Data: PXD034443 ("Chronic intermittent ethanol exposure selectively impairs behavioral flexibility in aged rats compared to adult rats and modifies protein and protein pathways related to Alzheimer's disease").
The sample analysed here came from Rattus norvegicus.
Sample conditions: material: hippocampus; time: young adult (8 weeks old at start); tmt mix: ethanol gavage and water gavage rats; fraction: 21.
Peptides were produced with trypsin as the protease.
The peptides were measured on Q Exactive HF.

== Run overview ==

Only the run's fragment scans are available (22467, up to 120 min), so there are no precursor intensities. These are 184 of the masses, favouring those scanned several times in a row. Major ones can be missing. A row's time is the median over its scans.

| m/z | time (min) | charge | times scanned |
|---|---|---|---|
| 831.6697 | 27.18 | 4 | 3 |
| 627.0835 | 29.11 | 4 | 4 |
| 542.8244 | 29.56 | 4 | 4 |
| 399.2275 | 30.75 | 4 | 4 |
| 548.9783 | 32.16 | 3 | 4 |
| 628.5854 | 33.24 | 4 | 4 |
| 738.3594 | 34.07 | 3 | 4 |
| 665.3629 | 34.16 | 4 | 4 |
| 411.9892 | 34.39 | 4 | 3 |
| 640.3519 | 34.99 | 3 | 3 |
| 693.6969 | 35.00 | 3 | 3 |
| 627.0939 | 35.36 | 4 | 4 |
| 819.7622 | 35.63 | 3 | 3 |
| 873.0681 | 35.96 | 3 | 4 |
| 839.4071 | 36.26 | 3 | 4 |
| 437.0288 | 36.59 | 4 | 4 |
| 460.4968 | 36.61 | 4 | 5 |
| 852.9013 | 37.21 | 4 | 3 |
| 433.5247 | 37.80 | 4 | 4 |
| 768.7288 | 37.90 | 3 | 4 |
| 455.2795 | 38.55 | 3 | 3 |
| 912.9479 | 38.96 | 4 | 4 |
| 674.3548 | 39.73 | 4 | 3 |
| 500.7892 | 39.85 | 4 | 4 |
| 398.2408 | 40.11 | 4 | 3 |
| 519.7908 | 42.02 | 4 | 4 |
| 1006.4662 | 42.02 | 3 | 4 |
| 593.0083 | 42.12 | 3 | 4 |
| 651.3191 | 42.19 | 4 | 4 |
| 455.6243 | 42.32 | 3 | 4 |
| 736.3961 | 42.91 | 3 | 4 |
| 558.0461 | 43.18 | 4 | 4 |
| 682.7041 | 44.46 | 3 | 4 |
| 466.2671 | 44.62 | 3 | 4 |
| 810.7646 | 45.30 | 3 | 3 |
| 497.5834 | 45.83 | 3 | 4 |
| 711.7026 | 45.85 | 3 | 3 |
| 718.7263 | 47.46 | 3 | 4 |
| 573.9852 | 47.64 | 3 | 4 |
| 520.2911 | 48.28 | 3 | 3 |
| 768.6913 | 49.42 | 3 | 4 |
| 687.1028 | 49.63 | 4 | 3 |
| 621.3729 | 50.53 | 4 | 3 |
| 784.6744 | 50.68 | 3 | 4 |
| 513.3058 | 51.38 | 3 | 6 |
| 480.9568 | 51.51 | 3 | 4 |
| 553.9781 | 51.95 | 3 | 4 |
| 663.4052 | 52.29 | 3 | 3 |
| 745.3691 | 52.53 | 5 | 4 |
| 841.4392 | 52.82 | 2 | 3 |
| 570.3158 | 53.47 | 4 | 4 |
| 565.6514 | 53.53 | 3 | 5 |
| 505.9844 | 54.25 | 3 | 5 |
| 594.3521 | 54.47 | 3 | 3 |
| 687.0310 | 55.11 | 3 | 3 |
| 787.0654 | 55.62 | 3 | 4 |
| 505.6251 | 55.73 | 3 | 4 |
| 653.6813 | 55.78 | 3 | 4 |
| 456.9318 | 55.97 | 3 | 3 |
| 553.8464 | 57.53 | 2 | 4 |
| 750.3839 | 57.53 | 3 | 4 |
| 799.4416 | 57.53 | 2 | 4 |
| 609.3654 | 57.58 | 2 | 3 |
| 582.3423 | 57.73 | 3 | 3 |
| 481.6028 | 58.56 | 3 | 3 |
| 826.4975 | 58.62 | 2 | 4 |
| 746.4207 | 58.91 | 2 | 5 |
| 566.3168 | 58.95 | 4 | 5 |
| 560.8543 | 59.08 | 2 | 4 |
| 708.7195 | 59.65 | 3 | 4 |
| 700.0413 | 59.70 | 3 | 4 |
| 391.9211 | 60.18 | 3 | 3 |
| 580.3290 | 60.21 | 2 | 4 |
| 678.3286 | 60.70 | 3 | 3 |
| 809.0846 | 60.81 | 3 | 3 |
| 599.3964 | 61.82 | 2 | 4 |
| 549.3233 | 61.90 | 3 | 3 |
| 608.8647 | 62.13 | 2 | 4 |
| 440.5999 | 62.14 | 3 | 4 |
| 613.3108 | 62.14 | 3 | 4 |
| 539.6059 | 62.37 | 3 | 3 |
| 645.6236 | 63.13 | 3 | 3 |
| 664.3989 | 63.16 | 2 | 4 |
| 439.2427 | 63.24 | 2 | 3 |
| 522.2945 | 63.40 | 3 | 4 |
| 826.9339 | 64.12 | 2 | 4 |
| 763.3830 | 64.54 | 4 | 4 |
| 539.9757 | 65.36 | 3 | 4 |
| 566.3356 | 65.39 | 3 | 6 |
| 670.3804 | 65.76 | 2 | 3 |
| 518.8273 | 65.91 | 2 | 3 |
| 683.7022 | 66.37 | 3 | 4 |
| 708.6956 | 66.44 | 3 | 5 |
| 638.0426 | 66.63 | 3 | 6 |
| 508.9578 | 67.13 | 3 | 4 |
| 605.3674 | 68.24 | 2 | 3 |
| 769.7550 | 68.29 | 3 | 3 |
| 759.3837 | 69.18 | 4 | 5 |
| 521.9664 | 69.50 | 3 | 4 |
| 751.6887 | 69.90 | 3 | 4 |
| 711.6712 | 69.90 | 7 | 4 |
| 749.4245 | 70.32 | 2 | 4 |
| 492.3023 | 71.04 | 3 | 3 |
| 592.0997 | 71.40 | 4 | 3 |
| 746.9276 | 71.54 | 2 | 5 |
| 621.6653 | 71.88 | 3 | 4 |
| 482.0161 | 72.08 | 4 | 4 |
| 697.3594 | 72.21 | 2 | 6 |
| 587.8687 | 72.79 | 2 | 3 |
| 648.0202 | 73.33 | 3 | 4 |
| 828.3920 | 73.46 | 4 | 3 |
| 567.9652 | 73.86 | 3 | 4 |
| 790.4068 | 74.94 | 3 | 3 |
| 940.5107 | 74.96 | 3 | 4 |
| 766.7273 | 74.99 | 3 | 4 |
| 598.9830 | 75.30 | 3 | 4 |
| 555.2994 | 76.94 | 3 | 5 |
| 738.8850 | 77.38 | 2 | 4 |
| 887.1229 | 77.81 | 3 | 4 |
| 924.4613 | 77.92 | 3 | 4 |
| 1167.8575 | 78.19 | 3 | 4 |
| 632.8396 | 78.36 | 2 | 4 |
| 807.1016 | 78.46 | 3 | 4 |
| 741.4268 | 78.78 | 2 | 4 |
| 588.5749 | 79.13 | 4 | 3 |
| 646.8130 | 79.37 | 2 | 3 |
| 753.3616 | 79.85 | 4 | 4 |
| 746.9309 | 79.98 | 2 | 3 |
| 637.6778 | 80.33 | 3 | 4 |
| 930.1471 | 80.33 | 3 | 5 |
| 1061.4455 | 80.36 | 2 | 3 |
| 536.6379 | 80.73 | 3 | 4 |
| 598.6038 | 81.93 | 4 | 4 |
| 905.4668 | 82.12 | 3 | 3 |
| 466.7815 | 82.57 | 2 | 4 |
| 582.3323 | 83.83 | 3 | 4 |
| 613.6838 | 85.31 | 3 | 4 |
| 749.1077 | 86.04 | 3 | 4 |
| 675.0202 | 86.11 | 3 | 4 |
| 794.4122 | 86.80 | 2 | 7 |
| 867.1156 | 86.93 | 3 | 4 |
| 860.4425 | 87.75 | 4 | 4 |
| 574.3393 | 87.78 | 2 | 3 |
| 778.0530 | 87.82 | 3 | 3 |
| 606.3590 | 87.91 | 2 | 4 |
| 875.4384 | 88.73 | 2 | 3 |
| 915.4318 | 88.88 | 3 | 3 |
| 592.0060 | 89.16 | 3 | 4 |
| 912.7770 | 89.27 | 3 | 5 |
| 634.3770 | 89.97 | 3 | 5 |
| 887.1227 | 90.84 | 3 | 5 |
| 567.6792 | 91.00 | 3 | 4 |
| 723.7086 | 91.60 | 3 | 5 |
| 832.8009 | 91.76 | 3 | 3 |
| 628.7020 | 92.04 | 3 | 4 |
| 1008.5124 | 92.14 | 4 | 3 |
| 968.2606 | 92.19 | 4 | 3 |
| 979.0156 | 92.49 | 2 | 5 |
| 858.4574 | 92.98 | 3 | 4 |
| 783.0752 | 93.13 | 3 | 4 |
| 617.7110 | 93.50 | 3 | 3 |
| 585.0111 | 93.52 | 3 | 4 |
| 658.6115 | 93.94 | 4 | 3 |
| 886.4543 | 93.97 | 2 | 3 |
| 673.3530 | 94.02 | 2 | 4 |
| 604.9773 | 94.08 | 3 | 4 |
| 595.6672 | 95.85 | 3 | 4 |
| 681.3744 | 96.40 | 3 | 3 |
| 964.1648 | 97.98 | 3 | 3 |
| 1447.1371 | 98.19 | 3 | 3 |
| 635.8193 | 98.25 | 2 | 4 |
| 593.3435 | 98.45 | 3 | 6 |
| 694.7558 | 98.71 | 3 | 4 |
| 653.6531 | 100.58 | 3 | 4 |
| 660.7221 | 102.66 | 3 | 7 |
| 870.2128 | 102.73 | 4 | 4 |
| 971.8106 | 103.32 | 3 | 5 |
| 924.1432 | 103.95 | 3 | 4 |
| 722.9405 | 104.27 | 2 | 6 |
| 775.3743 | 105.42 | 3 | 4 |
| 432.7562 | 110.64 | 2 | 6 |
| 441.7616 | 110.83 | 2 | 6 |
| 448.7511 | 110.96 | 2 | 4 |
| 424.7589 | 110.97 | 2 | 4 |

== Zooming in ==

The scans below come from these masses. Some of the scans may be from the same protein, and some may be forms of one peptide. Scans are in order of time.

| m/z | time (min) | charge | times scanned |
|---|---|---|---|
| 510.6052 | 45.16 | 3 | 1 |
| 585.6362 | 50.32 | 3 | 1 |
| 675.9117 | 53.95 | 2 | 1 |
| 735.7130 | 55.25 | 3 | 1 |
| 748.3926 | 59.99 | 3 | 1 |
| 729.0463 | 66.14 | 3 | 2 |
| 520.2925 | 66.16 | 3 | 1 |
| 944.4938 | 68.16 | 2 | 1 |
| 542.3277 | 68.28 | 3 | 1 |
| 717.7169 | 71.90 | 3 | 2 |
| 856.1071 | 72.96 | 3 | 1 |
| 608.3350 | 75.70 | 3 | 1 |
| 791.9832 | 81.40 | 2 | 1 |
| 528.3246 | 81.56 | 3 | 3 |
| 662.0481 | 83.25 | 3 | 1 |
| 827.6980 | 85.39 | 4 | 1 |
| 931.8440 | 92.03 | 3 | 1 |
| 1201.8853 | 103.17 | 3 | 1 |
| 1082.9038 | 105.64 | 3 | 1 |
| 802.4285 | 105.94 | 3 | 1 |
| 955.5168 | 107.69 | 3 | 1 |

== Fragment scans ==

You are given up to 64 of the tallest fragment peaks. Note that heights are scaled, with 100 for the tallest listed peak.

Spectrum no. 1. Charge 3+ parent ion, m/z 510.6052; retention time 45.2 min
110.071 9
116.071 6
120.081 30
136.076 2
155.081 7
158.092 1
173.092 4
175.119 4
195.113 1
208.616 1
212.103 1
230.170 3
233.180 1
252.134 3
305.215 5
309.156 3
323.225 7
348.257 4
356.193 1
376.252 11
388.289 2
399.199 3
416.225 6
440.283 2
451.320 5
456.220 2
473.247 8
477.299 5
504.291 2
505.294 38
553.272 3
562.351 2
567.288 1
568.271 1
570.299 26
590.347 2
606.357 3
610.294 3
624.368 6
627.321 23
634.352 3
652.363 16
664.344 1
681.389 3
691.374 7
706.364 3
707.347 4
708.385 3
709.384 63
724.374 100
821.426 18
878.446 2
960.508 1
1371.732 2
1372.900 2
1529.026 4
Peak assignments: 120.081 -> F immonium; 155.081 -> internal GP; 158.092 -> y1-NH3; 175.119 -> y1; 195.113 -> internal PP; 208.616 -> y4++; 212.103 -> internal GPG; 252.134 -> internal GPP; 305.215 -> cleaved tag; 309.156 -> internal GPPG; 348.257 -> a1; 376.252 -> b1; 399.199 -> y4-NH3; 416.225 -> y4; 456.220 -> y5-NH3; 473.247 -> y5; 477.299 -> a2; 505.294 -> b2; 553.272 -> y6-NH3; 570.299 -> y6; 610.294 -> y7-NH3; 624.368 -> a3; 627.321 -> y7; 634.352 -> b3-H2O; 652.363 -> b3; 681.389 -> a4; 691.374 -> b4-H2O; 706.364 -> y8-H2O; 707.347 -> y8-NH3; 709.384 -> b4; 724.374 -> y8; 821.426 -> y9; 878.446 -> y10; 960.508 -> b7
Leading candidate: [+304.2071]-AEFGPPGPGPGSR (99%)
From: Aminopeptidase B (Rnpep, O09175)

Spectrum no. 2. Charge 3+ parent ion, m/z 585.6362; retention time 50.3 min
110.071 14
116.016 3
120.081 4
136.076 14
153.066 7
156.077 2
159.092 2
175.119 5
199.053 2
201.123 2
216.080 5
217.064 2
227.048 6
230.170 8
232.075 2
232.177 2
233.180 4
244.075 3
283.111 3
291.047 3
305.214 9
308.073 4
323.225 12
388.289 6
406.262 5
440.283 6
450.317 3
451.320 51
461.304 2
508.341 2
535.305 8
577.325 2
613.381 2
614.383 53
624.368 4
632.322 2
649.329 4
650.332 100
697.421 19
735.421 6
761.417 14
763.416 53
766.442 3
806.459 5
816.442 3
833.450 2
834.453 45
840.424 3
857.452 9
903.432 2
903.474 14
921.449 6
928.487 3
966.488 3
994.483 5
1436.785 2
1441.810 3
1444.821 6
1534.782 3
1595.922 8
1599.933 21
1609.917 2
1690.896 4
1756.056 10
Peak assignments: 136.076 -> Y immonium; 232.075 -> internal AC[+57.0215]; 305.214 -> cleaved tag; 308.073 -> internal C[+57.0215]M[+15.9949]; 406.262 -> b1; 451.320 -> y1; 535.305 -> b2; 614.383 -> y2; 632.322 -> b3-H2O; 650.332 -> b3; 697.421 -> y3-CH4SO; 735.421 -> a4; 761.417 -> y3; 763.416 -> b4; 806.459 -> a5; 816.442 -> b5-H2O; 834.453 -> b5; 857.452 -> y4-CH4SO; 903.432 -> y4-H2O; 921.449 -> y4; 928.487 -> y5-CH4SO; 966.488 -> a6; 994.483 -> b6
Leading candidate: [+304.2071]-TEDLAC[+57.0215]M[+15.9949]YK[+304.2071] (99%)
From: Cullin-3 (Cul3, B5DF89)

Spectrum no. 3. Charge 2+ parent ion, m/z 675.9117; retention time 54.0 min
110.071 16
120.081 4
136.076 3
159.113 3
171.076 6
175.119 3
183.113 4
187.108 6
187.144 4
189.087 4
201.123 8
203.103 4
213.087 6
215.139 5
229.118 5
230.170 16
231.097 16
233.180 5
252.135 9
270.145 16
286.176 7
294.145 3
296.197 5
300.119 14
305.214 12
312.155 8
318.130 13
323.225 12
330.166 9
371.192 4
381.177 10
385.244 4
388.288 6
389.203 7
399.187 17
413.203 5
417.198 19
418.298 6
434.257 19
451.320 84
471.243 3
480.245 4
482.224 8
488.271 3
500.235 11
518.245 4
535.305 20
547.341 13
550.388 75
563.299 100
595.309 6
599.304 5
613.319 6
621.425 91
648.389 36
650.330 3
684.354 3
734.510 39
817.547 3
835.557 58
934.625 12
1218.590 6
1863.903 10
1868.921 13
Peak assignments: 159.113 -> a2; 171.076 -> internal ST-H2O; 183.113 -> internal VT-H2O; 187.108 -> b2; 187.144 -> internal TL-CO; 189.087 -> internal ST; 201.123 -> internal VT; 203.103 -> internal TE-CO; 213.087 -> internal TE-H2O; 215.139 -> internal TL; 229.118 -> internal EV; 231.097 -> internal TE; 270.145 -> b3-H2O; 286.176 -> internal TLA; 300.119 -> internal STE-H2O; 305.214 -> cleaved tag; 312.155 -> internal TEV-H2O; 318.130 -> internal STE; 330.166 -> internal TEV; 385.244 -> internal VTLA; 389.203 -> a4; 399.187 -> b4-H2O; 417.198 -> b4; 451.320 -> y1; 550.388 -> y2; 599.304 -> b6-H2O; 621.425 -> y3; 734.510 -> y4; 817.547 -> y5-H2O; 835.557 -> y5; 934.625 -> y6
Leading candidate: VSTEVTLAVK[+304.2071] (99%)
From: Phosphatidylinositol-3-phosphatase SAC1 (Sacm1l, Q9ES21)

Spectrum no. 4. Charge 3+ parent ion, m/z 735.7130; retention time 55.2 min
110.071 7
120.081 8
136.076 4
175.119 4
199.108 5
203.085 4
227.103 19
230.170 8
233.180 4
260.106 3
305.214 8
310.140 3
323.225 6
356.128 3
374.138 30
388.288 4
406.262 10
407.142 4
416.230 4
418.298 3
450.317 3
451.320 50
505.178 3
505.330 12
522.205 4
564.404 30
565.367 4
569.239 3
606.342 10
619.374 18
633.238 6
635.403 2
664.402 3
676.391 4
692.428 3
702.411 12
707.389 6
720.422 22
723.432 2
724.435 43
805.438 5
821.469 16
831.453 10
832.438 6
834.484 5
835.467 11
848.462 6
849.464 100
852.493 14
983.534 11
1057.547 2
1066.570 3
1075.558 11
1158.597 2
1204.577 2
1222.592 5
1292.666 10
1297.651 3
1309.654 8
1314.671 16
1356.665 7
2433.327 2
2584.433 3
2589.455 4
Peak assignments: 199.108 -> internal EP-CO; 227.103 -> internal EP; 260.106 -> internal MQ; 305.214 -> cleaved tag; 356.128 -> internal PEM[+15.9949]-H2O; 374.138 -> internal PEM[+15.9949]; 406.262 -> b1; 407.142 -> internal M[+15.9949]MQ; 451.320 -> y1; 505.178 -> internal PEM[+15.9949]M; 505.330 -> b2; 564.404 -> y2; 619.374 -> b3; 633.238 -> internal PEM[+15.9949]MQ; 692.428 -> a4; 702.411 -> b4-H2O; 720.422 -> b4; 724.435 -> y3; 821.469 -> a5; 831.453 -> b5-H2O; 832.438 -> b5-NH3; 834.484 -> y4-H2O; 835.467 -> y4-NH3; 849.464 -> b5; 852.493 -> y4; 983.534 -> y5; 1057.547 -> b7-H2O; 1066.570 -> y6-CH4SO; 1075.558 -> b7; 1158.597 -> b8-CH4SO; 1204.577 -> b8-H2O; 1222.592 -> b8; 1292.666 -> y8-CH4SO; 1356.665 -> y8
Leading candidate: [+304.2071]-TVNTEPEM[+15.9949]MQC[+57.0215]LK[+304.2071] (99%)
From: Kinesin-like protein KIF21A (Kif21a, D3ZCG2)

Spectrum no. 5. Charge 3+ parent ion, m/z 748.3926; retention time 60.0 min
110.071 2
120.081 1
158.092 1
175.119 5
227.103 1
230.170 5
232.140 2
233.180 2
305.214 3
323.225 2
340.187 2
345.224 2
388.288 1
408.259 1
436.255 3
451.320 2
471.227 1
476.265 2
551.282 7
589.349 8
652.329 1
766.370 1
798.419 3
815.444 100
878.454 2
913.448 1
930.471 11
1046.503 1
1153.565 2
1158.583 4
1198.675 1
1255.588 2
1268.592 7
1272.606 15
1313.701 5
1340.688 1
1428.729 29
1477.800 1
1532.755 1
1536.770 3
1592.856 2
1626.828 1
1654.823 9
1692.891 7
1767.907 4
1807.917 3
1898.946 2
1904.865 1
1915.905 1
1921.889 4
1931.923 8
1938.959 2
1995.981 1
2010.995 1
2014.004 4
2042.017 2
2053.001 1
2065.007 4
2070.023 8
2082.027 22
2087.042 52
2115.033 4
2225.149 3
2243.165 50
Peak assignments: 158.092 -> y1-NH3; 175.119 -> y1; 227.103 -> internal PE; 232.140 -> y2; 305.214 -> cleaved tag; 340.187 -> internal PEL; 345.224 -> y3; 408.259 -> a1; 436.255 -> b1; 471.227 -> internal PELM; 476.265 -> y4; 551.282 -> b2; 589.349 -> y5; 652.329 -> b3; 766.370 -> b4; 798.419 -> y7-NH3; 815.444 -> y7; 913.448 -> y8-NH3; 930.471 -> y8; 1198.675 -> b5; 1313.701 -> b6; 1428.729 -> b7; 1477.800 -> y10; 1626.828 -> a9; 1654.823 -> b9; 1692.891 -> y12; 1767.907 -> b10; 1807.917 -> y13; 1898.946 -> b11; 2243.165 -> p
Leading candidate: [+304.2071]-MDTNK[+304.2071]DDPELMLGR (99%)
From: Serine/threonine-protein kinase mTOR (Mtor, P42346)

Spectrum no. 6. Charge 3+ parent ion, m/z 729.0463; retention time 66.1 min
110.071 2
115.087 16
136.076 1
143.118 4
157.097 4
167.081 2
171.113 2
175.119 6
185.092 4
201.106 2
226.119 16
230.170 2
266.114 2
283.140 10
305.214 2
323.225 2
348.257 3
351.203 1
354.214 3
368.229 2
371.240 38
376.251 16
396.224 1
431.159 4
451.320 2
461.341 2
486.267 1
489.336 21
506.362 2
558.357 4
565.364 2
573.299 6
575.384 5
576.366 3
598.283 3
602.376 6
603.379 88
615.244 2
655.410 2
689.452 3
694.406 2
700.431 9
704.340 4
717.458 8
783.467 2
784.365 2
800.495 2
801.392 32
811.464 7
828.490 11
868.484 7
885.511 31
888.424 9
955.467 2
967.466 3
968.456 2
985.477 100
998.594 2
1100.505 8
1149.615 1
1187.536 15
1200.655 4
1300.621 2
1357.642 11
Peak assignments: 143.118 -> internal GL-CO; 157.097 -> internal PS-CO; 167.081 -> internal PS-H2O; 171.113 -> internal GL; 175.119 -> y1; 185.092 -> internal PS; 226.119 -> internal PQ; 283.140 -> internal PQG; 305.214 -> cleaved tag; 348.257 -> a1; 354.214 -> y3-NH3; 371.240 -> y3; 376.251 -> b1; 396.224 -> internal PQGL; 431.159 -> internal PMSD; 461.341 -> a2; 486.267 -> y4; 489.336 -> b2; 573.299 -> y5; 575.384 -> a3; 598.283 -> internal PQGLSD; 603.379 -> b3; 615.244 -> internal PSPMSD; 700.431 -> b4; 704.340 -> y6; 784.365 -> y7-NH3; 800.495 -> a5; 801.392 -> y7; 811.464 -> b5-NH3; 828.490 -> b5; 868.484 -> b6-NH3; 885.511 -> b6; 888.424 -> y8; 967.466 -> y9-H2O; 968.456 -> y9-NH3; 985.477 -> y9; 998.594 -> b7; 1100.505 -> y10; 1187.536 -> y11; 1200.655 -> b9; 1300.621 -> y12; 1357.642 -> y13
Leading candidate: [+304.2071]-AINPQGLSDPSPMSDPVR (99%)
From: Roundabout guidance receptor 2 (Robo2, A0ABK0LCL0)

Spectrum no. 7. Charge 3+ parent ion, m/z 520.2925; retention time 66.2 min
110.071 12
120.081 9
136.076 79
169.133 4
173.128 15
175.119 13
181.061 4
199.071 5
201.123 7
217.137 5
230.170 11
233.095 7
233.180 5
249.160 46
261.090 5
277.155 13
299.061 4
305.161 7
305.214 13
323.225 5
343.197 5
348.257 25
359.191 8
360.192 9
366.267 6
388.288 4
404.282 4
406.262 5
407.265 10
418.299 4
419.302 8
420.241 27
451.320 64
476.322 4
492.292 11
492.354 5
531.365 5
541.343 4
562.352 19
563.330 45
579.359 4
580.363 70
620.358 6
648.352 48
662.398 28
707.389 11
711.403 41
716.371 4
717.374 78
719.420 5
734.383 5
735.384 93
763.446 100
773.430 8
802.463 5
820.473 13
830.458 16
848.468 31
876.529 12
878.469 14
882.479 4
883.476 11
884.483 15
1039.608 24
Peak assignments: 173.128 -> internal SL-CO; 201.123 -> internal SL; 233.095 -> internal ME-CO; 261.090 -> internal ME; 305.214 -> cleaved tag; 420.241 -> b1; 451.320 -> y1; 562.352 -> y2-H2O; 580.363 -> y2; 620.358 -> a3; 648.352 -> b3; 707.389 -> a4; 711.403 -> y3; 717.374 -> b4-H2O; 735.384 -> b4; 820.473 -> a5; 830.458 -> b5-H2O; 848.468 -> b5
Leading candidate: [+304.2071]-DVESLMEK[+304.2071] (99%)
From: Coiled-coil domain-containing protein 91 (Ccdc91, Q6AY97)

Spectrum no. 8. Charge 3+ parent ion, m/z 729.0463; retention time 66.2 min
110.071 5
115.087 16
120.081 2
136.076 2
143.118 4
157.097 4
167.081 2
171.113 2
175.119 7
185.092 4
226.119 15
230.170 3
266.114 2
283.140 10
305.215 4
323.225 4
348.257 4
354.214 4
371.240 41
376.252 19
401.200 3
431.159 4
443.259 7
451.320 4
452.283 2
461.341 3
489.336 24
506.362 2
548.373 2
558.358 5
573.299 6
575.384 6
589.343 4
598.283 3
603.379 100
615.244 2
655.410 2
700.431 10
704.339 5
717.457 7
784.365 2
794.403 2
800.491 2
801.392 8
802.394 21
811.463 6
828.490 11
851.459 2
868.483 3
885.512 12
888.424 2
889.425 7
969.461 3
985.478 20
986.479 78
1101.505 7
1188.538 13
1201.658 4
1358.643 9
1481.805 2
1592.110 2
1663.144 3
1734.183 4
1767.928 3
Same precursor as scan 6 and at about the same time. Shared peaks include scan 6's b6, y1, y3, y5, y6, y7, y8 and y9.
Peak assignments: 143.118 -> internal GL-CO; 157.097 -> internal PS-CO; 167.081 -> internal PS-H2O; 171.113 -> internal GL; 175.119 -> y1; 185.092 -> internal PS; 226.119 -> internal PQ; 283.140 -> internal PQG; 305.215 -> cleaved tag; 348.257 -> a1; 354.214 -> y3-NH3; 371.240 -> y3; 376.252 -> b1; 401.200 -> y7++; 431.159 -> internal PMSD; 461.341 -> a2; 489.336 -> b2; 573.299 -> y5; 575.384 -> a3; 598.283 -> internal PQGLSD; 603.379 -> b3; 615.244 -> internal PSPMSD; 700.431 -> b4; 704.339 -> y6; 784.365 -> y7-NH3; 800.491 -> a5; 801.392 -> y7; 811.463 -> b5-NH3; 828.490 -> b5; 868.483 -> b6-NH3; 885.512 -> b6; 888.424 -> y8; 985.478 -> y9; 1481.805 -> b12
Leading candidate: [+304.2071]-AINPQGLSDPSPMSDPVR (99%)
From: Roundabout guidance receptor 2 (Robo2, A0ABK0LCL0)

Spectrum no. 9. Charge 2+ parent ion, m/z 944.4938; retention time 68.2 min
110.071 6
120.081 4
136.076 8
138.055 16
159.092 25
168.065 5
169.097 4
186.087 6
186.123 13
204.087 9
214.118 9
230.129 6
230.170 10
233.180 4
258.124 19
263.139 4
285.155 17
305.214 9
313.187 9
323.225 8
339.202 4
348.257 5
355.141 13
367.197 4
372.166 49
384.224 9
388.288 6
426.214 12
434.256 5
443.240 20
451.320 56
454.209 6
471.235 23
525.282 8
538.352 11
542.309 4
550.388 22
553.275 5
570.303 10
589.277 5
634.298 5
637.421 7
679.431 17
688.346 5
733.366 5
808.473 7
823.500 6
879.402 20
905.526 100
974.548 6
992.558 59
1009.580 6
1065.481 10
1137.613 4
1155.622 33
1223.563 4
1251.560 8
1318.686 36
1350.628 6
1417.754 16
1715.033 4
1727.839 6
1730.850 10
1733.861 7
Peak assignments: 136.076 -> Y immonium; 159.092 -> W immonium; 186.087 -> internal AN; 186.123 -> internal NV-CO; 214.118 -> internal NV; 230.129 -> a2; 258.124 -> b2; 263.139 -> internal VY; 285.155 -> internal ANV; 305.214 -> cleaved tag; 313.187 -> internal NVV; 355.141 -> b3-NH3; 372.166 -> b3; 384.224 -> internal ANVV; 443.240 -> a4; 451.320 -> y1; 454.209 -> b4-NH3; 471.235 -> b4; 542.309 -> a5; 550.388 -> y2; 553.275 -> b5-NH3; 570.303 -> b5; 679.431 -> y3; 733.366 -> b6; 808.473 -> y4; 879.402 -> b7-NH3; 905.526 -> y5; 974.548 -> y6-H2O; 992.558 -> y6; 1137.613 -> y7-H2O; 1155.622 -> y7; 1318.686 -> y8; 1417.754 -> y9
Leading candidate: WANVVYYSPEEVK[+304.2071] (99%)
From: Serum paraoxonase/arylesterase 2 (Pon2, Q6AXM8)

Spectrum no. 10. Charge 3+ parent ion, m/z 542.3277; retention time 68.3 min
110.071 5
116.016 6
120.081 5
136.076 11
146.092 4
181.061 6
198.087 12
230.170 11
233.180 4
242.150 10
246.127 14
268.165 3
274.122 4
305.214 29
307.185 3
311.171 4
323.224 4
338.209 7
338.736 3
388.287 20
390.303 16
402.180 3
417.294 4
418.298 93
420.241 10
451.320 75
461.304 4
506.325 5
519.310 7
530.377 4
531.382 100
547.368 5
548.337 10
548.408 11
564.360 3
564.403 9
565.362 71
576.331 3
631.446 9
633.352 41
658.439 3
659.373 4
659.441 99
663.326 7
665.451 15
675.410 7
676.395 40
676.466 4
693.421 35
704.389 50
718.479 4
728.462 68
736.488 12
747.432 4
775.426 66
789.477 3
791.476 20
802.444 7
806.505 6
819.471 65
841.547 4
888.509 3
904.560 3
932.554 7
Peak assignments: 242.150 -> internal LQ; 246.127 -> internal C[+57.0215]L-CO; 274.122 -> internal C[+57.0215]L; 305.214 -> cleaved tag; 390.303 -> a1; 402.180 -> internal LQC[+57.0215]; 418.298 -> b1; 451.320 -> y1; 531.382 -> b2; 548.337 -> y2-NH3; 565.362 -> y2; 631.446 -> a3; 659.441 -> b3; 675.410 -> y3-H2O; 676.395 -> y3-NH3; 693.421 -> y3; 789.477 -> y4-NH3; 791.476 -> a4; 802.444 -> b4-NH3; 806.505 -> y4; 819.471 -> b4; 904.560 -> a5; 932.554 -> b5
Leading candidate: [+304.2071]-ILQC[+57.0215]LQNK[+304.2071] (99%)
From: (Lyso)-N-acylphosphatidylethanolamine lipase (Abhd4, D3ZAW4)

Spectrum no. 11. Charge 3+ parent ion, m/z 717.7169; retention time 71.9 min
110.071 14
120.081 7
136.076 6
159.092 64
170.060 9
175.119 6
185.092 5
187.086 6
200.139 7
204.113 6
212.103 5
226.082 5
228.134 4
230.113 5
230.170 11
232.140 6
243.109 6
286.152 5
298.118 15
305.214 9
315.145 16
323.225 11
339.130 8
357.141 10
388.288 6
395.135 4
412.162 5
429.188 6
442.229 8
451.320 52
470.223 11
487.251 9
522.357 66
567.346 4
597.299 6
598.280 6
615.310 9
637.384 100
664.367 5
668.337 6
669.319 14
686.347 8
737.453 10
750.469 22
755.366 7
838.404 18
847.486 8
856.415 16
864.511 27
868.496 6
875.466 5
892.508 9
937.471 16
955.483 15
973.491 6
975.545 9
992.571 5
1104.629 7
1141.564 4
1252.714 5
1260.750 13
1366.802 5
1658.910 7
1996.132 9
Peak assignments: 159.092 -> W immonium; 200.139 -> internal NL-CO; 212.103 -> b2-H2O; 228.134 -> internal NL; 230.113 -> b2; 243.109 -> internal QN; 286.152 -> internal VW; 305.214 -> cleaved tag; 315.145 -> internal WQ; 357.141 -> b4-NH3; 429.188 -> internal WQN; 451.320 -> y1; 470.223 -> b5-NH3; 487.251 -> b5; 522.357 -> y2; 597.299 -> b6-H2O; 598.280 -> b6-NH3; 615.310 -> b6; 637.384 -> y3; 668.337 -> b7-H2O; 669.319 -> b7-NH3; 686.347 -> b7; 750.469 -> y4; 755.366 -> b8-H2O; 847.486 -> y5-NH3; 856.415 -> b9-H2O; 864.511 -> y5; 955.483 -> b10-H2O; 973.491 -> b10; 975.545 -> y6-NH3; 992.571 -> y6; 1141.564 -> b11-H2O
Leading candidate: QTSGLQASTVWQNLDAK[+304.2071] (99%)
From: Roundabout guidance receptor 2 (Robo2, A0ABK0LCL0)

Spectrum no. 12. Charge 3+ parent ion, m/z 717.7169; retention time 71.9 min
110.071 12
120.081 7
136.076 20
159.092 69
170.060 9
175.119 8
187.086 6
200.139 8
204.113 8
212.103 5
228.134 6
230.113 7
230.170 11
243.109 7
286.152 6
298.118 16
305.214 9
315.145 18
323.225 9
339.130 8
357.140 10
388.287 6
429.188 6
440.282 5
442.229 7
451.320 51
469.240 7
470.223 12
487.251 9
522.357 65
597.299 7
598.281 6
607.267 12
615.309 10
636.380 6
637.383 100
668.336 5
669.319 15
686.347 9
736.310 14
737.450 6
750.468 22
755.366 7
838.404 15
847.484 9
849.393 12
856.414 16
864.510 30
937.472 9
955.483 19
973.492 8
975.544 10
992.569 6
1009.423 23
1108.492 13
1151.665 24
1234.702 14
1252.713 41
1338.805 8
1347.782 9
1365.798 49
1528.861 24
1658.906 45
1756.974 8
The same precursor as scan 11 and at about the same time. Shared peaks include scan 11's b7, b10, y1, y2, y3, y4, y5 and y6.
Peak assignments: 159.092 -> W immonium; 200.139 -> internal NL-CO; 212.103 -> b2-H2O; 228.134 -> internal NL; 230.113 -> b2; 243.109 -> internal QN; 305.214 -> cleaved tag; 315.145 -> internal WQ; 357.140 -> b4-NH3; 429.188 -> internal WQN; 451.320 -> y1; 469.240 -> b5-H2O; 470.223 -> b5-NH3; 487.251 -> b5; 522.357 -> y2; 597.299 -> b6-H2O; 598.281 -> b6-NH3; 615.309 -> b6; 637.383 -> y3; 668.336 -> b7-H2O; 669.319 -> b7-NH3; 686.347 -> b7; 750.468 -> y4; 755.366 -> b8-H2O; 847.484 -> y5-NH3; 856.414 -> b9-H2O; 864.510 -> y5; 955.483 -> b10-H2O; 973.492 -> b10; 975.544 -> y6-NH3; 992.569 -> y6
Leading candidate: QTSGLQASTVWQNLDAK[+304.2071] (99%)
From: Roundabout guidance receptor 2 (Robo2, A0ABK0LCL0)

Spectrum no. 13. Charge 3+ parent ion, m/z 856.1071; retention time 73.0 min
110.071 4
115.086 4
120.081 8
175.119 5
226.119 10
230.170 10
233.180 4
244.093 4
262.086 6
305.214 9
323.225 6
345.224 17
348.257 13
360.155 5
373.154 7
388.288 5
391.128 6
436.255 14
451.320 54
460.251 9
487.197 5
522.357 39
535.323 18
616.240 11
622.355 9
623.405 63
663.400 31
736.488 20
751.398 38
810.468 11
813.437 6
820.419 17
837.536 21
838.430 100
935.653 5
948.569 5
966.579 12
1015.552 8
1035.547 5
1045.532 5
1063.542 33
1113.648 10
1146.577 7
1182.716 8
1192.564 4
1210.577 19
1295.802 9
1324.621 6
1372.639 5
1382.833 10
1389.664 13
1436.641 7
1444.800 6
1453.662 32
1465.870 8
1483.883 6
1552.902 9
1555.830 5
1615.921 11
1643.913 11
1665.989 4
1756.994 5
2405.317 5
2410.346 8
Peak assignments: 120.081 -> F immonium; 226.119 -> internal PQ; 244.093 -> internal NE; 262.086 -> internal M[+15.9949]N; 305.214 -> cleaved tag; 373.154 -> internal PQM[+15.9949]; 391.128 -> internal M[+15.9949]NE; 436.255 -> b1; 451.320 -> y1; 487.197 -> internal PQM[+15.9949]N; 522.357 -> y2; 535.323 -> b2; 616.240 -> internal PQM[+15.9949]NE; 622.355 -> b3; 623.405 -> y3; 736.488 -> y4; 751.398 -> b4; 820.419 -> b5-H2O; 837.536 -> y5; 838.430 -> b5; 948.569 -> y6-H2O; 966.579 -> y6; 1035.547 -> a7; 1045.532 -> b7-H2O; 1063.542 -> b7; 1113.648 -> y7; 1146.577 -> b8-CH4SO; 1192.564 -> b8-H2O; 1210.577 -> b8; 1324.621 -> b9; 1389.664 -> b10-CH4SO; 1436.641 -> b10-NH3; 1453.662 -> b10
Leading candidate: [+304.2071]-MVSESPQM[+15.9949]NEFETLTAK[+304.2071] (99%)
From: Kinesin-like protein KIF21A (Kif21a, D3ZCG2)

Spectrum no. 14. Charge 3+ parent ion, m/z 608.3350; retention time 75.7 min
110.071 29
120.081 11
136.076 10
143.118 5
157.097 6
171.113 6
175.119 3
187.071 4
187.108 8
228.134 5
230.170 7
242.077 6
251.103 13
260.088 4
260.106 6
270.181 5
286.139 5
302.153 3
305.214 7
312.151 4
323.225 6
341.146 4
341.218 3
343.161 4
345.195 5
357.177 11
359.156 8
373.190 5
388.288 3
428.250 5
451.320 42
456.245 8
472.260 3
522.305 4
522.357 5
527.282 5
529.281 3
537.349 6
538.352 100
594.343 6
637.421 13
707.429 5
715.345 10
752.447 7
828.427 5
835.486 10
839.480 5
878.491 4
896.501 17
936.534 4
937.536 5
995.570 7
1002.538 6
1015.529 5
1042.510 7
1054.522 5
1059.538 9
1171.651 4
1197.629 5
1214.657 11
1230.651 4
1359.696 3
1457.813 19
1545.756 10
Peak assignments: 143.118 -> internal IG-CO; 157.097 -> internal GV; 171.113 -> internal IG; 187.071 -> b2; 187.108 -> internal VS; 228.134 -> internal GVA; 242.077 -> internal GSD-H2O; 260.088 -> internal GSD; 260.106 -> internal AMG; 270.181 -> internal IGV; 286.139 -> internal DIG; 302.153 -> internal VAM; 305.214 -> cleaved tag; 341.218 -> internal IGVA; 357.177 -> b4; 359.156 -> internal VGSD; 373.190 -> internal AMGI; 428.250 -> a5; 451.320 -> y1; 456.245 -> b5; 527.282 -> b6; 538.352 -> y2; 637.421 -> y3; 715.345 -> b8; 752.447 -> y4; 828.427 -> b9; 839.480 -> y5; 878.491 -> y6-H2O; 896.501 -> y6; 995.570 -> y7
Leading candidate: ADIGVAMGIVGSDVSK[+304.2071] (99%)
From: Sodium/potassium-transporting ATPase subunit alpha-1 (Atp1a1, P06685)

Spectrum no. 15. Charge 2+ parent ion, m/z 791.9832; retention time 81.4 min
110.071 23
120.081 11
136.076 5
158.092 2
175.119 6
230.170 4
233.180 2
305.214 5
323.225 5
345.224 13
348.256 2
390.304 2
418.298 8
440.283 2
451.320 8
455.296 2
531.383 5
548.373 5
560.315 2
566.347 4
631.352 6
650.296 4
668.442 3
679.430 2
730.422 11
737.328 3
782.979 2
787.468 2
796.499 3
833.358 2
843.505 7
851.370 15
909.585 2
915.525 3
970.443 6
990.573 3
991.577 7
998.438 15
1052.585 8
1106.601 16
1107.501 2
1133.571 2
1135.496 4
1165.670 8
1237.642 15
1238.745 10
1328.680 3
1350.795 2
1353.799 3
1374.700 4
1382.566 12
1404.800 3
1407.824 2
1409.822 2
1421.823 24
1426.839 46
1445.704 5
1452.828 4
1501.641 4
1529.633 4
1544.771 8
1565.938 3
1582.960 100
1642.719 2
Peak assignments: 110.071 -> H immonium; 158.092 -> y1-NH3; 175.119 -> y1; 305.214 -> cleaved tag; 345.224 -> y3; 390.304 -> a1; 418.298 -> b1; 455.296 -> b5++; 531.383 -> b2; 668.442 -> b3; 782.979 -> p-H2O++; 787.468 -> y7; 796.499 -> b4; 909.585 -> b5; 915.525 -> y8; 1052.585 -> y9; 1165.670 -> y10; 1238.745 -> b8; 1582.960 -> p
Leading candidate: [+304.2071]-LIHQLLTDIGR (99%)
From: Serine/threonine-protein kinase mTOR (Mtor, P42346)

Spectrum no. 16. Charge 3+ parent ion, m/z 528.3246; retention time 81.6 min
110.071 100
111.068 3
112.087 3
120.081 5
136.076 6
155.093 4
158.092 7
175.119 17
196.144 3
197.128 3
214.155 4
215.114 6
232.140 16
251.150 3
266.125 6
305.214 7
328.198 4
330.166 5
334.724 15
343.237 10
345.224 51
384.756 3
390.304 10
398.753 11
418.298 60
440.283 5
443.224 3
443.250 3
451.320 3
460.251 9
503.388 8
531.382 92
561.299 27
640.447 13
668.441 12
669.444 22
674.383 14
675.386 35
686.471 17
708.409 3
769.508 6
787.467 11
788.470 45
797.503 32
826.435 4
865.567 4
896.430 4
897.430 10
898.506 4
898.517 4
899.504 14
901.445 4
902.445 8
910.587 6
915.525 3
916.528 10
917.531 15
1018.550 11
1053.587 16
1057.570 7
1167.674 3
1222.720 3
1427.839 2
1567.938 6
The same neutral mass as scan 15, at another charge and at about the same time. Shared peaks include that scan's b1, b2, b3, y1, y3, y7 and y8.
Peak assignments: 110.071 -> H immonium; 112.087 -> R-NH3 immonium; 158.092 -> y1-NH3; 175.119 -> y1; 215.114 -> y2-NH3; 232.140 -> y2; 251.150 -> internal IH; 266.125 -> internal HQ; 305.214 -> cleaved tag; 328.198 -> y3-NH3; 330.166 -> internal LTD; 334.724 -> b3++; 345.224 -> y3; 390.304 -> a1; 398.753 -> b4++; 418.298 -> b1; 443.224 -> y4-NH3; 443.250 -> internal LLTD; 460.251 -> y4; 503.388 -> a2; 531.382 -> b2; 561.299 -> y5; 640.447 -> a3; 668.441 -> b3; 674.383 -> y6; 787.467 -> y7; 898.506 -> y8-NH3; 915.525 -> y8
Leading candidate: [+304.2071]-LIHQLLTDIGR (99%)
From: Serine/threonine-protein kinase mTOR (Mtor, P42346)

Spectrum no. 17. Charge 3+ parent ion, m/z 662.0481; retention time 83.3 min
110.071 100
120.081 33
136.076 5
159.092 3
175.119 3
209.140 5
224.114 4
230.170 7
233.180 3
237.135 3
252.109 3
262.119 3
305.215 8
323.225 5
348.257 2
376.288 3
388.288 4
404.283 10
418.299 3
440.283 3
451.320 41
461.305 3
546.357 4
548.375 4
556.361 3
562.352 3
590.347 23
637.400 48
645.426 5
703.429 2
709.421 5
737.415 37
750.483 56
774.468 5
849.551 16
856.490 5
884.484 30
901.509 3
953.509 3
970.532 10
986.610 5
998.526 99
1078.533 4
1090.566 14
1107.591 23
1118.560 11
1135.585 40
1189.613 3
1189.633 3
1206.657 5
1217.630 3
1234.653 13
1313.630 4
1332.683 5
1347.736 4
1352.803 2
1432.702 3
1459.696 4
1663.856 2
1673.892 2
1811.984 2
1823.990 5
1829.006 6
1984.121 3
Peak assignments: 110.071 -> H immonium; 120.081 -> F immonium; 159.092 -> W immonium; 209.140 -> internal HV-CO; 224.114 -> internal NH-CO; 237.135 -> internal HV; 252.109 -> internal NH; 262.119 -> internal FN; 305.215 -> cleaved tag; 376.288 -> a1; 404.283 -> b1; 451.320 -> y1; 461.305 -> b2; 562.352 -> a3; 590.347 -> b3; 637.400 -> y2; 709.421 -> a4; 737.415 -> b4; 750.483 -> y3; 849.551 -> y4; 856.490 -> a5; 884.484 -> b5; 970.532 -> a6; 986.610 -> y5; 998.526 -> b6; 1107.591 -> a7; 1118.560 -> b7-NH3; 1135.585 -> b7; 1206.657 -> a8; 1217.630 -> b8-NH3; 1234.653 -> b8; 1347.736 -> b9; 1984.121 -> p
Leading candidate: [+304.2071]-VGEFFNHVIWK[+304.2071] (99%)
From: Phosphatidylinositol-3-phosphatase SAC1 (Sacm1l, Q9ES21)

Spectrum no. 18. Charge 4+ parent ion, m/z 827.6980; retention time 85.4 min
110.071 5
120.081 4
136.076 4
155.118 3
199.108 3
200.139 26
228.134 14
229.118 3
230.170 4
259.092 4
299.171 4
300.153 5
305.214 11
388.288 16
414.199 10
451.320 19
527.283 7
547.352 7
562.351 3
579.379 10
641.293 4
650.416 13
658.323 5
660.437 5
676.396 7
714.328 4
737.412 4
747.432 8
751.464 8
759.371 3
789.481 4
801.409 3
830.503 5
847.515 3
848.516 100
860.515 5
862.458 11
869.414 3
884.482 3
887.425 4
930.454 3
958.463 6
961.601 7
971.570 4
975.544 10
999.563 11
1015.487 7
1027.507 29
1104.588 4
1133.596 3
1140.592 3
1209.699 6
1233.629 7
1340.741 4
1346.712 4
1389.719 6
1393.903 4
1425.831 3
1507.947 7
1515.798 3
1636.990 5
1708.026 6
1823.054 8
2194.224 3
Peak assignments: 199.108 -> internal PT; 200.139 -> a2; 228.134 -> b2; 229.118 -> internal DL; 259.092 -> internal EE; 299.171 -> b3; 300.153 -> internal IAD; 305.214 -> cleaved tag; 414.199 -> b4; 451.320 -> y1; 527.283 -> b5; 547.352 -> internal NK[+304.2071]; 562.351 -> y2-NH3; 579.379 -> y2; 641.293 -> b6-NH3; 650.416 -> y3; 658.323 -> b6; 660.437 -> internal NK[+304.2071]I; 676.396 -> internal ENK[+304.2071]; 747.432 -> internal AENK[+304.2071]; 751.464 -> y4; 759.371 -> b7; 789.481 -> internal ENK[+304.2071]I; 830.503 -> y5-H2O; 848.516 -> y5; 869.414 -> b8-H2O; 887.425 -> b8; 958.463 -> b9; 961.601 -> y6; 1015.487 -> b10; 1393.903 -> y7; 1507.947 -> y8; 1636.990 -> y9; 1708.026 -> y10; 1823.054 -> y11; 2194.224 -> y14
Leading candidate: NIADLMTQAGVEELDAENK[+304.2071]IPTAQK[+304.2071] (99%)
From: Heat shock factor-binding protein 1 (Hsbp1, Q8K3X8)

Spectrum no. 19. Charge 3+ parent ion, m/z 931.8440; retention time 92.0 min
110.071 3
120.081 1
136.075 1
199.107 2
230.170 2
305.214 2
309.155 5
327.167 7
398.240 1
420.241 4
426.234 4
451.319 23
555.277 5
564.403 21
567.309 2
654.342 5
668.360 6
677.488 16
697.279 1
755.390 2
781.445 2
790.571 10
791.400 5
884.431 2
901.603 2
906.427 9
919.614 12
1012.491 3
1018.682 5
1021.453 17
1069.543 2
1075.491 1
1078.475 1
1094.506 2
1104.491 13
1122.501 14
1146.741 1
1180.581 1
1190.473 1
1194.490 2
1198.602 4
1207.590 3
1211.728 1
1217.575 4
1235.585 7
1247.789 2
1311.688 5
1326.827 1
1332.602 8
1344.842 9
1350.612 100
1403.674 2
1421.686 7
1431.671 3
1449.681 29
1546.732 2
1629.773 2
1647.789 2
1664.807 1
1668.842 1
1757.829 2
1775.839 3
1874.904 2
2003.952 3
Peak assignments: 110.071 -> H immonium; 120.081 -> F immonium; 199.107 -> internal PT; 305.214 -> cleaved tag; 309.155 -> internal PTQ-H2O; 327.167 -> internal PTQ; 420.241 -> b1; 426.234 -> internal VPTQ; 451.319 -> y1; 555.277 -> internal PTQVE; 564.403 -> y2; 567.309 -> b2; 654.342 -> b3; 668.360 -> internal PTQVEL; 677.488 -> y3; 790.571 -> y4; 791.400 -> b4; 901.603 -> y5-H2O; 906.427 -> b5; 919.614 -> y5; 1018.682 -> y6; 1021.453 -> b6; 1094.506 -> a7; 1104.491 -> b7-H2O; 1122.501 -> b7; 1146.741 -> y7; 1207.590 -> a8; 1217.575 -> b8-H2O; 1235.585 -> b8; 1247.789 -> y8; 1326.827 -> y9-H2O; 1332.602 -> b9-H2O; 1344.842 -> y9; 1350.612 -> b9; 1421.686 -> a10; 1431.671 -> b10-H2O; 1449.681 -> b10; 1546.732 -> b11; 1629.773 -> b12-H2O; 1647.789 -> b12; 1757.829 -> b13-H2O; 1775.839 -> b13; 1874.904 -> b14; 2003.952 -> b15
Leading candidate: [+304.2071]-DFSHDDTLDVPTQVELLIK[+304.2071] (99%)
From: Serine/threonine-protein kinase mTOR (Mtor, P42346)

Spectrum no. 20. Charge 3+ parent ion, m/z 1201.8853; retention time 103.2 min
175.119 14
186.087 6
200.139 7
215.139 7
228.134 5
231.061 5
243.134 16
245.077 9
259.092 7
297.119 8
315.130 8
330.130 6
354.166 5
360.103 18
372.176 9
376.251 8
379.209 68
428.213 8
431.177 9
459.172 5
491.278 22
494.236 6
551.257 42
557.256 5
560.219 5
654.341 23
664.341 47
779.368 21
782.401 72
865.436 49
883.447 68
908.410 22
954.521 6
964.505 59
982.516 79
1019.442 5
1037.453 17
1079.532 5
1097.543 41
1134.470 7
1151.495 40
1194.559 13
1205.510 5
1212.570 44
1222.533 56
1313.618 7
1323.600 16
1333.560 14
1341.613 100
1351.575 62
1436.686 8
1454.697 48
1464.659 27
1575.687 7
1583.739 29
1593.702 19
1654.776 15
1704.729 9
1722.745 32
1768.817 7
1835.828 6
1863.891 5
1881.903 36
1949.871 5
Peak assignments: 175.119 -> y1; 186.087 -> internal AN; 200.139 -> internal NI-CO; 215.139 -> internal EI-CO; 228.134 -> internal NI; 231.061 -> internal DD; 243.134 -> internal EI; 245.077 -> internal DE; 259.092 -> internal EE; 297.119 -> internal EAN-H2O; 315.130 -> internal EAN; 330.130 -> internal VDD; 354.166 -> internal EIE-H2O; 360.103 -> internal DDE; 372.176 -> internal EIE; 376.251 -> b1; 379.209 -> y3; 428.213 -> internal IEAN; 431.177 -> internal TVDD; 459.172 -> internal VDDE; 491.278 -> b2; 494.236 -> y4; 551.257 -> y5; 654.341 -> b3; 664.341 -> y6; 779.368 -> y7; 782.401 -> b4; 865.436 -> b5-H2O; 883.447 -> b5; 908.410 -> y8; 954.521 -> a6; 964.505 -> b6-H2O; 982.516 -> b6; 1019.442 -> y9-H2O; 1037.453 -> y9; 1079.532 -> b7-H2O; 1097.543 -> b7; 1134.470 -> y10-NH3; 1151.495 -> y10; 1194.559 -> b8-H2O; 1205.510 -> y11-NH3; 1212.570 -> b8; 1222.533 -> y11; 1313.618 -> a9; 1323.600 -> b9-H2O; 1333.560 -> y12-H2O; 1341.613 -> b9; 1351.575 -> y12; 1436.686 -> b10-H2O; 1454.697 -> b10; 1464.659 -> y13; 1575.687 -> y14-H2O; 1583.739 -> b11; 1593.702 -> y14; 1654.776 -> b12; 1704.729 -> y15-H2O; 1722.745 -> y15; 1768.817 -> b13; 1835.828 -> y16; 1863.891 -> b14-H2O; 1881.903 -> b14; 1949.871 -> y17
Leading candidate: [+304.2071]-ADYQTVDDEIEANIEEIEANEEDIGDGFR (99%)
From: Calpain-2 catalytic subunit (Capn2, Q07009)

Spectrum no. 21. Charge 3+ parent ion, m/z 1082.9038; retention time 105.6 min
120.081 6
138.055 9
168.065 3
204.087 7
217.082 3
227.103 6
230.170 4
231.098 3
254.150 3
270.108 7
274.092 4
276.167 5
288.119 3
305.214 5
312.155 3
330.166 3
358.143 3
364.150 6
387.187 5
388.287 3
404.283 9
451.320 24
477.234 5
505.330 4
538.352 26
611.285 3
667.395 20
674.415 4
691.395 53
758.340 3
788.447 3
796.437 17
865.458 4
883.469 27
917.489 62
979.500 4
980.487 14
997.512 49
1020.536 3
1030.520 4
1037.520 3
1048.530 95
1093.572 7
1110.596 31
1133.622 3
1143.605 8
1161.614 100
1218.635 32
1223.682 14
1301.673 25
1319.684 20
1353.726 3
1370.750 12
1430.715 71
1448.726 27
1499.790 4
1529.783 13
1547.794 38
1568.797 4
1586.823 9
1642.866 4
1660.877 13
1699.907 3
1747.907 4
Peak assignments: 120.081 -> F immonium; 217.082 -> internal SE; 227.103 -> internal EP; 231.098 -> internal TE; 270.108 -> internal TGE-H2O; 288.119 -> internal TGE; 305.214 -> cleaved tag; 312.155 -> internal TEV-H2O; 330.166 -> internal TEV; 358.143 -> internal PEM; 364.150 -> internal SEF; 387.187 -> internal GTEV; 404.283 -> b1; 451.320 -> y1; 477.234 -> internal ISEF; 505.330 -> b2; 538.352 -> y2; 667.395 -> y3; 691.395 -> b4; 788.447 -> b5; 796.437 -> y4; 865.458 -> y5-H2O; 883.469 -> y5; 917.489 -> b6; 979.500 -> y6-H2O; 980.487 -> y6-NH3; 997.512 -> y6; 1020.536 -> a7; 1030.520 -> b7-H2O; 1048.530 -> b7; 1093.572 -> y7-NH3; 1110.596 -> y7; 1133.622 -> a8; 1143.605 -> b8-H2O; 1161.614 -> b8; 1218.635 -> b9; 1223.682 -> y8; 1301.673 -> b10-H2O; 1319.684 -> b10; 1353.726 -> y9-NH3; 1370.750 -> y9; 1430.715 -> b11-H2O; 1448.726 -> b11; 1499.790 -> y10; 1529.783 -> b12-H2O; 1547.794 -> b12; 1586.823 -> y11; 1642.866 -> b13-H2O; 1660.877 -> b13; 1699.907 -> y12; 1747.907 -> b14
Leading candidate: [+304.2071]-VTGEPEMIGTEVISEFLINSEESK[+304.2071] (99%)
From: Trafficking protein particle complex subunit 8 (Trappc8, F1M9W9)

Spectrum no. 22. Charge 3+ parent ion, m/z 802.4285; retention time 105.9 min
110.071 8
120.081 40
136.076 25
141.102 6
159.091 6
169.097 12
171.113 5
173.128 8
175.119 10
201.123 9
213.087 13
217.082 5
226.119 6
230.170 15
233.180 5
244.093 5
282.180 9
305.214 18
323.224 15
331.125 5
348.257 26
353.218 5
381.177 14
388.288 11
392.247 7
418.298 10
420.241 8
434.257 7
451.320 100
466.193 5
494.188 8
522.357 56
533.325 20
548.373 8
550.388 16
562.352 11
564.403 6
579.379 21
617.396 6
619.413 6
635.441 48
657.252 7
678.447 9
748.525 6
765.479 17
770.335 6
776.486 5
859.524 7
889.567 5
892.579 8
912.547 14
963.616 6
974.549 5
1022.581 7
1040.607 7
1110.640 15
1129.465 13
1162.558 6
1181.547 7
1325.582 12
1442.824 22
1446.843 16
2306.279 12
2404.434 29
Peak assignments: 136.076 -> Y immonium; 244.093 -> internal DAG; 305.214 -> cleaved tag; 331.125 -> b4; 451.320 -> y1; 466.193 -> a5; 494.188 -> b5; 522.357 -> y2; 635.441 -> y3; 657.252 -> b6; 748.525 -> y4; 770.335 -> b7; 892.579 -> y6; 963.616 -> y7; 1129.465 -> b10; 1325.582 -> b12-H2O
Leading candidate: SDAGYYIC[+57.0215]QALTVAGSILAK[+304.2071] (99%)
From: Roundabout guidance receptor 2 (Robo2, A0ABK0LCL0)

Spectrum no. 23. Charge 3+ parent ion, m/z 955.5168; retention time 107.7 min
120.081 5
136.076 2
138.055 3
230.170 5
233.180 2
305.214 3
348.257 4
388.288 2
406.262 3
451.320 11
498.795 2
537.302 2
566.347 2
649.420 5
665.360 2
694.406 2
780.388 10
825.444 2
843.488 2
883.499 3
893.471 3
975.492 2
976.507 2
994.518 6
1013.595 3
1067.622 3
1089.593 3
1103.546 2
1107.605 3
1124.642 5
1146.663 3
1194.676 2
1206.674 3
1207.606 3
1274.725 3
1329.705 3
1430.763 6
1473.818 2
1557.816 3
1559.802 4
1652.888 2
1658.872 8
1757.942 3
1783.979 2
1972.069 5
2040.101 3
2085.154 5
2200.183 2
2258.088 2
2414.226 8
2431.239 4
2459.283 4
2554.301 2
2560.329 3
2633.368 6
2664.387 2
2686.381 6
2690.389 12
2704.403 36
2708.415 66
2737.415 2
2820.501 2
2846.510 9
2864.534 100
Peak assignments: none made
Leading candidate: unidentified

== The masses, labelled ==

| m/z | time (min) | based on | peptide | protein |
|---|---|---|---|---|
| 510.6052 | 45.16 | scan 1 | [+304.2071]-AEFGPPGPGPGSR | Rnpep |
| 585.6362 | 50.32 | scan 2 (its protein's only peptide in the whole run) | [+304.2071]-TEDLAC[+57.0215]M[+15.9949]YK[+304.2071] | Cul3 (rests on one peptide) |
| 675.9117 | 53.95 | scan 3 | VSTEVTLAVK[+304.2071] | Sacm1l |
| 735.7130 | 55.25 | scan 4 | [+304.2071]-TVNTEPEM[+15.9949]MQC[+57.0215]LK[+304.2071] | Kif21a |
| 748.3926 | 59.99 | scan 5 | [+304.2071]-MDTNK[+304.2071]DDPELMLGR | Mtor |
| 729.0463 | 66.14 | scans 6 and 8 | [+304.2071]-AINPQGLSDPSPMSDPVR | Robo2 |
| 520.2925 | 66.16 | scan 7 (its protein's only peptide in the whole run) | [+304.2071]-DVESLMEK[+304.2071] | Ccdc91 (rests on one peptide) |
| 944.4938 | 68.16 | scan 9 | WANVVYYSPEEVK[+304.2071] | Pon2 |
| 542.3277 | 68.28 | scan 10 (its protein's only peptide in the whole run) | [+304.2071]-ILQC[+57.0215]LQNK[+304.2071] | Abhd4 (rests on one peptide) |
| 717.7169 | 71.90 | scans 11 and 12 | QTSGLQASTVWQNLDAK[+304.2071] | Robo2 |
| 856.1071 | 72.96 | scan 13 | [+304.2071]-MVSESPQM[+15.9949]NEFETLTAK[+304.2071] | Kif21a |
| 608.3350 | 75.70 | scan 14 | ADIGVAMGIVGSDVSK[+304.2071] | Atp1a1 |
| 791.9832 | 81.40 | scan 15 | [+304.2071]-LIHQLLTDIGR | Mtor |
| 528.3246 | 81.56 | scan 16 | [+304.2071]-LIHQLLTDIGR | Mtor |
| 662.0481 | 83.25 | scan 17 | [+304.2071]-VGEFFNHVIWK[+304.2071] | Sacm1l |
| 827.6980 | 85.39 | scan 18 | NIADLMTQAGVEELDAENK[+304.2071]IPTAQK[+304.2071] | Hsbp1 |
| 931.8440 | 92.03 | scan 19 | [+304.2071]-DFSHDDTLDVPTQVELLIK[+304.2071] | Mtor |
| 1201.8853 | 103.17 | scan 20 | [+304.2071]-ADYQTVDDEIEANIEEIEANEEDIGDGFR | Capn2 |
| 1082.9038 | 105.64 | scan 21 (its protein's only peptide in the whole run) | [+304.2071]-VTGEPEMIGTEVISEFLINSEESK[+304.2071] | Trappc8 (rests on one peptide) |
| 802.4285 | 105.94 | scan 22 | SDAGYYIC[+57.0215]QALTVAGSILAK[+304.2071] | Robo2 |
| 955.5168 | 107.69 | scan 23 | unassigned | - |

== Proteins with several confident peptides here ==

- Scans 3 and 17: 2 peptides of Phosphatidylinositol-3-phosphatase SAC1 (Sacm1l, Q9ES21). These scans cover residues 36-45 and 81-91 of its 587 residues.
- Scans 4 and 13: 2 peptides of Kinesin-like protein KIF21A (Kif21a, D3ZCG2). These scans cover residues 194-206 and 253-269 of its 1672 residues.
- Scans 5, 15, 16 and 19: 3 peptides of Serine/threonine-protein kinase mTOR (Mtor, P42346). These scans cover residues 1467-1480, 1956-1966 and 2512-2530 of its 2549 residues.
- Scans 6, 8, 11, 12 and 22: 3 peptides of Roundabout guidance receptor 2 (Robo2, A0ABK0LCL0). These scans cover residues 384-403, 597-614 and 674-690 of its 1554 residues.